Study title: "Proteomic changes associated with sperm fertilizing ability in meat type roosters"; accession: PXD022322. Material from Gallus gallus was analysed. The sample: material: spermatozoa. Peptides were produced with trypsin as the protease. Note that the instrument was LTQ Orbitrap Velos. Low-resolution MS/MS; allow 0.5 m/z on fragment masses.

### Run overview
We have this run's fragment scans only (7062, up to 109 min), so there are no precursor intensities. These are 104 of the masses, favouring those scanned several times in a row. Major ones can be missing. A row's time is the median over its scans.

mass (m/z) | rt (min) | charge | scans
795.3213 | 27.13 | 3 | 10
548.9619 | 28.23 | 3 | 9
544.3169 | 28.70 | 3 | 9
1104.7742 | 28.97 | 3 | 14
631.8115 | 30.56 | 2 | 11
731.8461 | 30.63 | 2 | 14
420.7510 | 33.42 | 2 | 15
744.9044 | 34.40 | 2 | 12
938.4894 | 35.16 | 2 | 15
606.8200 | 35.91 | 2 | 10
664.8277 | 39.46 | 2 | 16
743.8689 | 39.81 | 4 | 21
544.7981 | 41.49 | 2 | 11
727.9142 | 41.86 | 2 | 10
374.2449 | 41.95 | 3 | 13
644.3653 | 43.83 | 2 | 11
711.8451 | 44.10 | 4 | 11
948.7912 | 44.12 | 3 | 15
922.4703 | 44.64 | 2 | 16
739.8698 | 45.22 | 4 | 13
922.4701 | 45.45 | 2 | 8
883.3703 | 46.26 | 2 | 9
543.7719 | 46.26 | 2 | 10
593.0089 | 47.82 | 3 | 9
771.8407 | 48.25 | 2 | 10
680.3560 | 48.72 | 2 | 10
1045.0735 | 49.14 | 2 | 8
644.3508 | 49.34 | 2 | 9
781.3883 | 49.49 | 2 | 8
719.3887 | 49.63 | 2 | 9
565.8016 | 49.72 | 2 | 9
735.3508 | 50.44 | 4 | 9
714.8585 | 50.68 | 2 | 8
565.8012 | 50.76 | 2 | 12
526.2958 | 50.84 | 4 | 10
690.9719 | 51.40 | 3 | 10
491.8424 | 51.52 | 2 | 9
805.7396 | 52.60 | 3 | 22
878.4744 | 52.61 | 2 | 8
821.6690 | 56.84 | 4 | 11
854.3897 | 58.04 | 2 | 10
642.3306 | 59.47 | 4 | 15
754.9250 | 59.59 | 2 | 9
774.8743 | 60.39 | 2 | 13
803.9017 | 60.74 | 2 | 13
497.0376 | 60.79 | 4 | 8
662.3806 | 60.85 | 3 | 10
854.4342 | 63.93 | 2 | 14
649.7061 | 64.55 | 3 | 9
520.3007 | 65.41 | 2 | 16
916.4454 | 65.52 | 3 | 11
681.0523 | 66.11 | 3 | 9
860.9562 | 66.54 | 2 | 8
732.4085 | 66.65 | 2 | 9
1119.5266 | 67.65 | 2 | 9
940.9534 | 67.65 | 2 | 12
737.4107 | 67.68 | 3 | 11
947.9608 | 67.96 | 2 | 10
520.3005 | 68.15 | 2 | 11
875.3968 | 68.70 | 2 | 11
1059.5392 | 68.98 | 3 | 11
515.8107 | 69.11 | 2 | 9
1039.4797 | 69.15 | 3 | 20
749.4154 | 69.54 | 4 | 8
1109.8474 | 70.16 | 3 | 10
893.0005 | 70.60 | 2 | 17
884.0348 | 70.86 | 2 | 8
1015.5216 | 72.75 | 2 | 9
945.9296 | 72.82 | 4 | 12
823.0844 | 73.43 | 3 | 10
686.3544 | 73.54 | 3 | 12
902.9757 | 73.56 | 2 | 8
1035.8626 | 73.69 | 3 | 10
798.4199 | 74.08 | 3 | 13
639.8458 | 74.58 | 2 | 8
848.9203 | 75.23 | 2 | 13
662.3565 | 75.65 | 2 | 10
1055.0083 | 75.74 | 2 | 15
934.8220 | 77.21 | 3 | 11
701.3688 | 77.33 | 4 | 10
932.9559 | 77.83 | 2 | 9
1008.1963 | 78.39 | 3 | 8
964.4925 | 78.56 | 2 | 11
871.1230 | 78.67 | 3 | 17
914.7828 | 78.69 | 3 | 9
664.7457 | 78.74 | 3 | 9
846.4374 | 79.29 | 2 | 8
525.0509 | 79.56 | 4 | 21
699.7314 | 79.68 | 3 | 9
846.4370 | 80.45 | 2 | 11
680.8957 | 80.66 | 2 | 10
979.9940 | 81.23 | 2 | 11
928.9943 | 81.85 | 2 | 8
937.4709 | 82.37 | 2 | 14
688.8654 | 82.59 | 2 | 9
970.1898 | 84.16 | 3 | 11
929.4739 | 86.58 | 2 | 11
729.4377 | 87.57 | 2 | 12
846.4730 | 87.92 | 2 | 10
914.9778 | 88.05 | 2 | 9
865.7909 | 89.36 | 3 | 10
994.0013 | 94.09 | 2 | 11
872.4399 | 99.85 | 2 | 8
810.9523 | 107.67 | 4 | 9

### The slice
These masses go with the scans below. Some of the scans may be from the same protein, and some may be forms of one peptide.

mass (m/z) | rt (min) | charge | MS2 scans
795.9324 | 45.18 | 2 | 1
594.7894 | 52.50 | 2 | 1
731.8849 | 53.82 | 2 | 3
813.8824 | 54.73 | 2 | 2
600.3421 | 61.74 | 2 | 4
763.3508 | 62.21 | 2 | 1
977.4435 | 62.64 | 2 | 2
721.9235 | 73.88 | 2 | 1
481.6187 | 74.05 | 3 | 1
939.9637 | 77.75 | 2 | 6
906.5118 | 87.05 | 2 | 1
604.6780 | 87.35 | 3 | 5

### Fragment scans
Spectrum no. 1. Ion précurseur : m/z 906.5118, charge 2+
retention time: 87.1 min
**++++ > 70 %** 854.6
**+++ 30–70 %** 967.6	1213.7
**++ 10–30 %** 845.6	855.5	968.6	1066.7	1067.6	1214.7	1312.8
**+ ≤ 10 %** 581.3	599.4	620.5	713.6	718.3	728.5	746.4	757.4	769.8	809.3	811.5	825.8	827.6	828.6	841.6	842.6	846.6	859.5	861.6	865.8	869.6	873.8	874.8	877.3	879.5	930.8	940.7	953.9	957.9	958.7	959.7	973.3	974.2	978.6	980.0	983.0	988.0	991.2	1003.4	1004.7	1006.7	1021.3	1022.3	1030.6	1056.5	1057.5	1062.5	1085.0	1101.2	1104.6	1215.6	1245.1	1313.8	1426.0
Proposed peptide: GTDILVFVLPHQFIGR
Confidence: 99%
Peak identities:
- y5, 620.5
- y6, 757.4
- y7, 854.6
- y8, 967.6
- y9, 1066.7
- y10, 1213.7
- y11, 1312.8
- y12, 1426.0
- b6, 599.4
- b7, 746.4
- b8, 845.6
- b9, 958.7
- b6-H2O, 581.3
- b7-H2O, 728.5
- b9-H2O, 940.7
- y14 2+ or b8-H2O, 827.6
- b8 13C, 846.6
- y7 13C, 855.5
- b9 13C, 959.7
- y8 13C, 968.6
- y9 13C, 1067.6
- y10 13C, 1214.7
- y11 13C, 1313.8

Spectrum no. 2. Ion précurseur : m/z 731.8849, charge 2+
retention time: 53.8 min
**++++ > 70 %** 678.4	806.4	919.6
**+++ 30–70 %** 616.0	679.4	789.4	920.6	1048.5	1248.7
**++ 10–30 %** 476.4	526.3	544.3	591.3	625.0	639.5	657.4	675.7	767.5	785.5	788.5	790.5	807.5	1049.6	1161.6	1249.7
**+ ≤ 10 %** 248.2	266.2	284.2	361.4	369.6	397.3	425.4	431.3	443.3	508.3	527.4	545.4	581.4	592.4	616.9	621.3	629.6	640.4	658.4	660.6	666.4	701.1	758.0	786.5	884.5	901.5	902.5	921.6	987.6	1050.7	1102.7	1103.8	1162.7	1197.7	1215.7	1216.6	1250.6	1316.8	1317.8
Proposed peptide: LTSLELQSDDITK
Confidence: 99%
Peak identities:
- y2, 248.2
- y3, 361.4
- y4, 476.4
- y5, 591.3
- y6, 678.4
- y7, 806.4
- y8, 919.6
- y9, 1048.5
- y10, 1161.6
- y10 2+, 581.4
- y11, 1248.7
- y11 2+, 625.0
- y12 2+, 675.7
- b5, 544.3
- b6, 657.4
- b7, 785.5
- b9, 987.6
- b10, 1102.7
- b11, 1215.7
- b12, 1316.8
- y7-H2O, 788.5
- y7-NH3, 789.4
- y8-H2O, 901.5
- y8-NH3, 902.5
- y11-H2O 2+, 616.0
- b3-H2O, 284.2
- b4-H2O, 397.3
- b5-H2O, 526.3
- b6-H2O, 639.5
- b7-H2O, 767.5
- b11-H2O, 1197.7
- b5-H2O 13C, 527.4
- b5 13C, 545.4
- y5 13C, 592.4
- b6-H2O 13C, 640.4
- b6 13C, 658.4
- y6 13C, 679.4
- b7 13C, 786.5
- y7-NH3 13C, 790.5
- y7 13C, 807.5
- y8 13C, 920.6
- y9 13C, 1049.6
- y10 13C, 1162.7
- b11 13C, 1216.6
- y11 13C, 1249.7
- b12 13C, 1317.8

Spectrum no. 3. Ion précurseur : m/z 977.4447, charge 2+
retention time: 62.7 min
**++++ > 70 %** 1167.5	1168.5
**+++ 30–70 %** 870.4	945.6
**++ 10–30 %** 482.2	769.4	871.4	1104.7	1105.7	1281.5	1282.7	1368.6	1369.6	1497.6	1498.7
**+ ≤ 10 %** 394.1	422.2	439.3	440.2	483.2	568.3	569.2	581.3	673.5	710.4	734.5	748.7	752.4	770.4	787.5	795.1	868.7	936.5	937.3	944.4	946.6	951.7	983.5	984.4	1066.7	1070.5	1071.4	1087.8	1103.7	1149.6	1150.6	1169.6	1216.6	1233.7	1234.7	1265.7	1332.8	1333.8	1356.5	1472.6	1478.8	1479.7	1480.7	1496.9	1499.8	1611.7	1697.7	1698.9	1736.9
Proposed peptide: QQSIESNPSLC(cam)EVFC(cam)R
Confidence: 99%
Peak identities:
- y3, 482.2
- y4, 581.3
- y5, 710.4
- y6, 870.4
- y7, 983.5
- y8, 1070.5
- y9, 1167.5
- y10, 1281.5
- y11, 1368.6
- y12, 1497.6
- y14, 1697.7
- b6, 673.5
- b7, 787.5
- b13, 1472.6
- y9-H2O, 1149.6
- y12-H2O, 1479.7
- b4-H2O, 439.3
- b4-NH3, 440.2
- b5-H2O, 568.3
- b7-H2O, 769.4
- b12-NH3, 1356.5
- a11, 1216.6
- y3 13C, 483.2
- y6 13C, 871.4
- y9-H2O 13C, 1150.6
- y9 13C, 1168.5
- y12-H2O 13C, 1480.7
- y12 13C, 1498.7
- y14 13C, 1698.9

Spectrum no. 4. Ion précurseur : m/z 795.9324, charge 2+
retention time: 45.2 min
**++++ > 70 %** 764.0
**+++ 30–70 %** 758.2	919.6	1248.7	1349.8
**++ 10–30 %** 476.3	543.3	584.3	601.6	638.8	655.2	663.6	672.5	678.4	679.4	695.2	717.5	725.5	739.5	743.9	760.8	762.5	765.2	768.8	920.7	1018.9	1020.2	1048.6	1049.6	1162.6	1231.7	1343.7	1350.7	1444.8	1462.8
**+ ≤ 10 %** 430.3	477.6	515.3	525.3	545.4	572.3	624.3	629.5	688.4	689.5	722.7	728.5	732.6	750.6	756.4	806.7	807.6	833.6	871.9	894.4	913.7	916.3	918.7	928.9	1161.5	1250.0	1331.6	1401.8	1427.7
Against scan 2, the neutral mass is about 128.10 Da heavier. Shared peaks include scan 2's y4, y6, y8, y9 and y11. Shifted by that mass: scan 2's b5 to 672.5 (b6 here), b7 to 913.7 (b8 here), b11 to 1343.7 (b12 here), b12 to 1444.8 (b13 here).
Proposed peptide: KLTSLELQSDDITK
Confidence: 99%
Peak identities:
- y4, 476.3
- y6, 678.4
- y8, 919.6
- y9, 1048.6
- y11, 1248.7
- y12, 1349.8
- y13, 1462.8
- b4, 430.3
- b5, 543.3
- b6, 672.5
- b8, 913.7
- b12, 1343.7
- b13, 1444.8
- b13-NH3, 1427.7
- y8 13C, 920.7
- y9 13C, 1049.6
- y12 13C, 1350.7

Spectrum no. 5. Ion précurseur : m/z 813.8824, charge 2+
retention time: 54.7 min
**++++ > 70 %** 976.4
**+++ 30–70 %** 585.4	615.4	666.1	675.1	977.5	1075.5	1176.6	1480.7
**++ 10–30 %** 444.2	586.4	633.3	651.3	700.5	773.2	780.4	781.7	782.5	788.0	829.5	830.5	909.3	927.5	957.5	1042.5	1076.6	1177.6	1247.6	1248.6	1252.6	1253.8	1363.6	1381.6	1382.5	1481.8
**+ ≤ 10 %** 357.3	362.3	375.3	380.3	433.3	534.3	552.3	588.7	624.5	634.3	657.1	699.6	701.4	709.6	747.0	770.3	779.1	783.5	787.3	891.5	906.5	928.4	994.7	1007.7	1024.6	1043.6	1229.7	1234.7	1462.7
Proposed peptide: DYTATVM(ox)EDPIEVK
Confidence: 99%
Peak identities:
- y3, 375.3
- y5, 585.4
- y6, 700.5
- y7, 829.5
- y8, 976.4
- y9, 1075.5
- y10, 1176.6
- y10 2+, 588.7
- y11, 1247.6
- y11 2+, 624.5
- y12 2+, 675.1
- b3, 380.3
- b5, 552.3
- b6, 651.3
- b8, 927.5
- b9, 1042.5
- b11, 1252.6
- b12, 1381.6
- b13, 1480.7
- y3-H2O, 357.3
- y11-H2O, 1229.7
- y11-H2O 2+, 615.4
- b3-H2O, 362.3
- b4-H2O, 433.3
- b5-H2O, 534.3
- b6-H2O, 633.3
- b7-H2O, 780.4
- b11-H2O, 1234.7
- b12-H2O, 1363.6
- b13-H2O, 1462.7
- a7, 770.3
- y5 13C, 586.4
- b6-H2O 13C, 634.3
- y6 13C, 701.4
- b8 13C, 928.4
- y8 13C, 977.5
- b9 13C, 1043.6
- y9 13C, 1076.6
- y10 13C, 1177.6
- y11 13C, 1248.6
- b11 13C, 1253.8
- b12 13C, 1382.5
- b13 13C, 1481.8

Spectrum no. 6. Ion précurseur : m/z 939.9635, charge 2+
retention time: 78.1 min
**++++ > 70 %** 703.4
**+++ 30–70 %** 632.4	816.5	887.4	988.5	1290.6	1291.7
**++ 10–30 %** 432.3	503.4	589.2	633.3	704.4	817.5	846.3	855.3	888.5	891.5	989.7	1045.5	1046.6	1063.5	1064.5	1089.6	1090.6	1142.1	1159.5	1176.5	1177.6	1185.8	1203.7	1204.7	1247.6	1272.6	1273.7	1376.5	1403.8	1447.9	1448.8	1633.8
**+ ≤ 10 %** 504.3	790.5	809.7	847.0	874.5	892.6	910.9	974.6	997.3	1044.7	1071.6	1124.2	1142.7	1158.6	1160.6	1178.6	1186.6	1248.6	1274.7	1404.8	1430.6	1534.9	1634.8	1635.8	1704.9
Proposed peptide: SSSTRSIDTQTPSVQER
Confidence: 80%
Peak identities:
- y3, 432.3
- y7, 816.5
- y11, 1273.7
- y14 2+, 809.7
- b10, 1063.5
- b14, 1447.9
- y10-H2O, 1142.7
- y16-H2O 2+, 887.4
- b6-NH3, 589.2
- b14-NH3, 1430.6
- y9 or b10-H2O, 1045.5
- b10 13C, 1064.5
- y11 13C, 1274.7
- b14 13C, 1448.8

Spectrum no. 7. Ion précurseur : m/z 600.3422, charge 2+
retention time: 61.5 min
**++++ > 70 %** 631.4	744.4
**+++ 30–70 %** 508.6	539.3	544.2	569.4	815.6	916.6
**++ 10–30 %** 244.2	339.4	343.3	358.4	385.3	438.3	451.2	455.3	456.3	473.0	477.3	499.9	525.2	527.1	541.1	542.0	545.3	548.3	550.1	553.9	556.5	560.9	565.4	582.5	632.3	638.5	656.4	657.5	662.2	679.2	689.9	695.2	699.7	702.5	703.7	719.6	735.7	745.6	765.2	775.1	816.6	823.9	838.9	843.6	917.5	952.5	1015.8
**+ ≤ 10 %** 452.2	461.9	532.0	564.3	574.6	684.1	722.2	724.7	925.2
Proposed peptide: LAVTAISWNPK
Confidence: 99%
Peak identities:
- y2, 244.2
- y3, 358.4
- y5, 631.4
- y6, 744.4
- y7, 815.6
- y8, 916.6
- y9, 1015.8
- y9 2+, 508.6
- b4, 385.3
- b5, 456.3
- b6, 569.4
- b7, 656.4
- b5-H2O, 438.3
- b7-H2O, 638.5
- y10 2+ or y4, 544.2
- y5 13C, 632.3
- y6 13C, 745.6
- y7 13C, 816.6
- y8 13C, 917.5

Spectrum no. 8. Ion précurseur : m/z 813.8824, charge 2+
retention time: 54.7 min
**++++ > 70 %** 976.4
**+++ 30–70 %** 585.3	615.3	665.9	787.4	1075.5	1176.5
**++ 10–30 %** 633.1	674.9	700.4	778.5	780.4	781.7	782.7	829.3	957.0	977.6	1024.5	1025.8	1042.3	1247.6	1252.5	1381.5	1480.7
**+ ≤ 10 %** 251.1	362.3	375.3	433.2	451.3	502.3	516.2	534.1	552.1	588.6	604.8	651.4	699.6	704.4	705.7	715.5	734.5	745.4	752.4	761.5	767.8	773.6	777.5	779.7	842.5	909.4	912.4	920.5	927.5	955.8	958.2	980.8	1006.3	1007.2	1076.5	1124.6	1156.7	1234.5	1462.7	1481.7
The same precursor as scan 5 and at about the same time. The peaks in common include that scan's y5, y6, y7, y8, y9, y10, y11 and y12 2+.
Proposed peptide: DYTATVM(ox)EDPIEVK
Confidence: 99%
Peak identities:
- y3, 375.3
- y5, 585.3
- y6, 700.4
- y7, 829.3
- y8, 976.4
- y9, 1075.5
- y10, 1176.5
- y11, 1247.6
- y12 2+, 674.9
- b4, 451.3
- b5, 552.1
- b6, 651.4
- b9, 1042.3
- b11, 1252.5
- b12, 1381.5
- b13, 1480.7
- y11-H2O 2+, 615.3
- y12-H2O 2+, 665.9
- b4-H2O, 433.2
- b5-H2O, 534.1
- b6-H2O, 633.1
- b7-H2O, 780.4
- b8-H2O, 909.4
- b9-H2O, 1024.5
- b11-H2O, 1234.5
- b13-H2O, 1462.7
- a2, 251.1
- y8 13C, 977.6
- y9 13C, 1076.5
- b13 13C, 1481.7

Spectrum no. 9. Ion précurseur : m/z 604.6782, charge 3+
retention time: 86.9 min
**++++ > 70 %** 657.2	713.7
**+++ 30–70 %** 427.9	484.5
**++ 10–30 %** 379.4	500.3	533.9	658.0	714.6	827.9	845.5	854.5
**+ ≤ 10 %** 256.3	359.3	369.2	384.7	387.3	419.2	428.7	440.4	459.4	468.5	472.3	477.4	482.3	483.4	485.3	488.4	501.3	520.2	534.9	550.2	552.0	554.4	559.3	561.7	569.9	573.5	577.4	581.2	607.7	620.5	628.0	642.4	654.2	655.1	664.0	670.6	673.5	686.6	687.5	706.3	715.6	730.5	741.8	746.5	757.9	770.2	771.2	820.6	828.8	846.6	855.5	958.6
The same neutral mass as scan 1, at another charge and at about the same time. The peaks in common include that scan's b7, b8, b9 and y7.
Proposed peptide: GTDILVFVLPHQFIGR
Confidence: 99%
Peak identities:
- y6 2+, 379.4
- y7, 854.5
- y7 2+, 427.9
- y8 2+, 484.5
- y9 2+, 533.9
- y10 2+, 607.7
- y11 2+, 657.2
- y12 2+, 713.7
- y13 2+, 770.2
- y14 2+, 827.9
- b4, 387.3
- b5, 500.3
- b7, 746.5
- b8, 845.5
- b9, 958.6
- b4-H2O, 369.2
- b5-H2O, 482.3
- b5 13C, 501.3
- b8 13C, 846.6
- y7 13C, 855.5

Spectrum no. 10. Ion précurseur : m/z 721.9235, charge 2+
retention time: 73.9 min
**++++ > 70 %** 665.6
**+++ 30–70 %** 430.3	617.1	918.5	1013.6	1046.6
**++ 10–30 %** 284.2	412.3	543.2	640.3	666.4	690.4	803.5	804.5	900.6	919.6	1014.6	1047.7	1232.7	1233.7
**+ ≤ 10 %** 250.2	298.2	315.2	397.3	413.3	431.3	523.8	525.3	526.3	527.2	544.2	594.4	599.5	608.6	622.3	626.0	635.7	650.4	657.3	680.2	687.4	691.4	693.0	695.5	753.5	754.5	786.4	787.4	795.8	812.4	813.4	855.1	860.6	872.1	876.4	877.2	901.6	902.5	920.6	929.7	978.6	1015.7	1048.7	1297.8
Proposed peptide: LPWKDLFLPSVK
Confidence: 99%
Peak identities:
- y4, 430.3
- y6, 690.4
- y7, 803.5
- y8, 918.5
- y9, 1046.6
- y9 2+, 523.8
- y10, 1232.7
- y10 2+, 617.1
- y11 2+, 665.6
- b3, 397.3
- b4, 525.3
- b5, 640.3
- b6, 753.5
- b8, 1013.6
- y3-H2O, 315.2
- y4-H2O, 412.3
- b5-H2O, 622.3
- b7 or y8-H2O, 900.6
- y4 13C, 431.3
- y6 13C, 691.4
- y7 13C, 804.5
- y8 13C, 919.6
- b8 13C, 1014.6
- y9 13C, 1047.7
- y10 13C, 1233.7

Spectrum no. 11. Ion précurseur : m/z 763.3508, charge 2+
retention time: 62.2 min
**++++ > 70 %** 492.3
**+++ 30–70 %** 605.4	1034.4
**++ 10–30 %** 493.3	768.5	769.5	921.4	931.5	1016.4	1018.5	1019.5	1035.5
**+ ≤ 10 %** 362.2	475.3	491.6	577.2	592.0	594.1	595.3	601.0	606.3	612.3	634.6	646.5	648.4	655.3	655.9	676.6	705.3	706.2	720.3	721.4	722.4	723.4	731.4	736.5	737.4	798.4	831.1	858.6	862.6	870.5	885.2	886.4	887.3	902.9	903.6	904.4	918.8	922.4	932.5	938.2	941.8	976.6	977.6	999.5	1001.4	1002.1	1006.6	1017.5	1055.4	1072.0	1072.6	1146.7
Proposed peptide: DTYQSYYLPGYR
Confidence: 99%
Peak identities:
- y4, 492.3
- y5, 605.4
- y6, 768.5
- y7, 931.5
- y8, 1018.5
- y9, 1146.7
- y10 2+, 655.3
- b5, 595.3
- b7, 921.4
- b8, 1034.4
- y4-NH3, 475.3
- y10-H2O 2+, 646.5
- b3-H2O, 362.2
- b5-H2O, 577.2
- b7-NH3, 904.4
- b8-H2O, 1016.4
- y4 13C, 493.3
- y5 13C, 606.3
- y6 13C, 769.5
- b7 13C, 922.4
- y7 13C, 932.5
- y8 13C, 1019.5
- b8 13C, 1035.5

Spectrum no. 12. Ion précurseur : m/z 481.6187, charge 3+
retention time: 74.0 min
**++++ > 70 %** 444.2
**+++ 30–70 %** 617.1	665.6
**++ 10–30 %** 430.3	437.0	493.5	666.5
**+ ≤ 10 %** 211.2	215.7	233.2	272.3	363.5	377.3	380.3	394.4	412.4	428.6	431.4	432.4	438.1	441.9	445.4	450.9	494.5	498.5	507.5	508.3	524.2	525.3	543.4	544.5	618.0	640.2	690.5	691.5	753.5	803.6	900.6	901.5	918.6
The same neutral mass as scan 10, at another charge and at about the same time. Recurring here: that scan's b6, y4, y6, y7, y8, y9 2+, y10 2+ and y11 2+.
Proposed peptide: LPWKDLFLPSVK
Confidence: 99%
Peak identities:
- y4, 430.3
- y4 2+, 215.7
- y5, 543.4
- y6, 690.5
- y7, 803.6
- y8, 918.6
- y9 2+, 524.2
- y10 2+, 617.1
- y11 2+, 665.6
- y11 3+, 444.2
- b2, 211.2
- b6, 753.5
- b6 2+, 377.3
- b7, 900.6
- y4-H2O, 412.4
- b7 2+ or y8-H2O 2+, 450.9
- y4 13C, 431.4
- y5 13C, 544.5
- y6 13C, 691.5
- b7 13C, 901.5

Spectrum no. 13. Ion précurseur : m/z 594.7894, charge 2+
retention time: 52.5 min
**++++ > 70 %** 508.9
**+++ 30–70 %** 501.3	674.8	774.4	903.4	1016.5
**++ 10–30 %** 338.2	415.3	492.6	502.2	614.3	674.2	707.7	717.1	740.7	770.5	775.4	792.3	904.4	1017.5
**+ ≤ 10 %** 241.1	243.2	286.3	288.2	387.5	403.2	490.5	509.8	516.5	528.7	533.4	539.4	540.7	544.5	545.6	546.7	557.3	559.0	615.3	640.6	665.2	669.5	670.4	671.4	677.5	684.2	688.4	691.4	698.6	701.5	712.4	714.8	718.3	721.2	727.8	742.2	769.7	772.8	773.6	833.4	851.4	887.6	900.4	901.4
Proposed peptide: TALEC(cam)LYYR
Confidence: 99%
Peak identities:
- y2, 338.2
- y3, 501.3
- y4, 614.3
- y5, 774.4
- y6, 903.4
- y7, 1016.5
- y7 2+, 508.9
- b3, 286.3
- b4, 415.3
- b6, 688.4
- b7, 851.4
- b5-H2O, 557.3
- b7-H2O, 833.4
- y3 13C, 502.2
- y4 13C, 615.3
- y5 13C, 775.4
- y6 13C, 904.4
- y7 13C, 1017.5

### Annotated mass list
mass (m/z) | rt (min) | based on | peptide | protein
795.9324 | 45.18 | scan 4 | KLTSLELQSDDITK | DNAI1
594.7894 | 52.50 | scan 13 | TALEC(cam)LYYR | TEKT5
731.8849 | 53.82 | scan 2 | LTSLELQSDDITK | DNAI1
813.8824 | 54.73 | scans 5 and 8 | DYTATVM(ox)EDPIEVK | GGT2
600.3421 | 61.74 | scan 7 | LAVTAISWNPK | DNAI1
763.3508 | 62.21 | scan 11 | DTYQSYYLPGYR | TEKT5
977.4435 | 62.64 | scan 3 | QQSIESNPSLC(cam)EVFC(cam)R | GGT2
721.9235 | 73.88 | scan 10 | LPWKDLFLPSVK | GGT2
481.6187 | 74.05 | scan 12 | LPWKDLFLPSVK | GGT2
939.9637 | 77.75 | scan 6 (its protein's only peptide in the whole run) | SSSTRSIDTQTPSVQER (uncertain) | GLCCI1, if the peptide is right (rests on one peptide)
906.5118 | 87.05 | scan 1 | GTDILVFVLPHQFIGR | GPD1L2
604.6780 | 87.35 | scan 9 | GTDILVFVLPHQFIGR | GPD1L2

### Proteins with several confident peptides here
- Scans 2, 4 and 7: 3 peptides of Dynein axonemal intermediate chain 1 (DNAI1, A0A8V0Y1Q2). These scans cover residues 278-291 and 346-356 of its 722 residues.
- Scans 3, 5, 8, 10 and 12: 3 peptides of Glutathione hydrolase (GGT2, A0A8V1A0P1). These scans cover residues 256-267, 287-302 and 360-373 of its 674 residues.
- Scans 11 and 13: 2 peptides of Tektin (TEKT5, E1C109). These scans cover residues 32-43 and 188-196 of its 483 residues.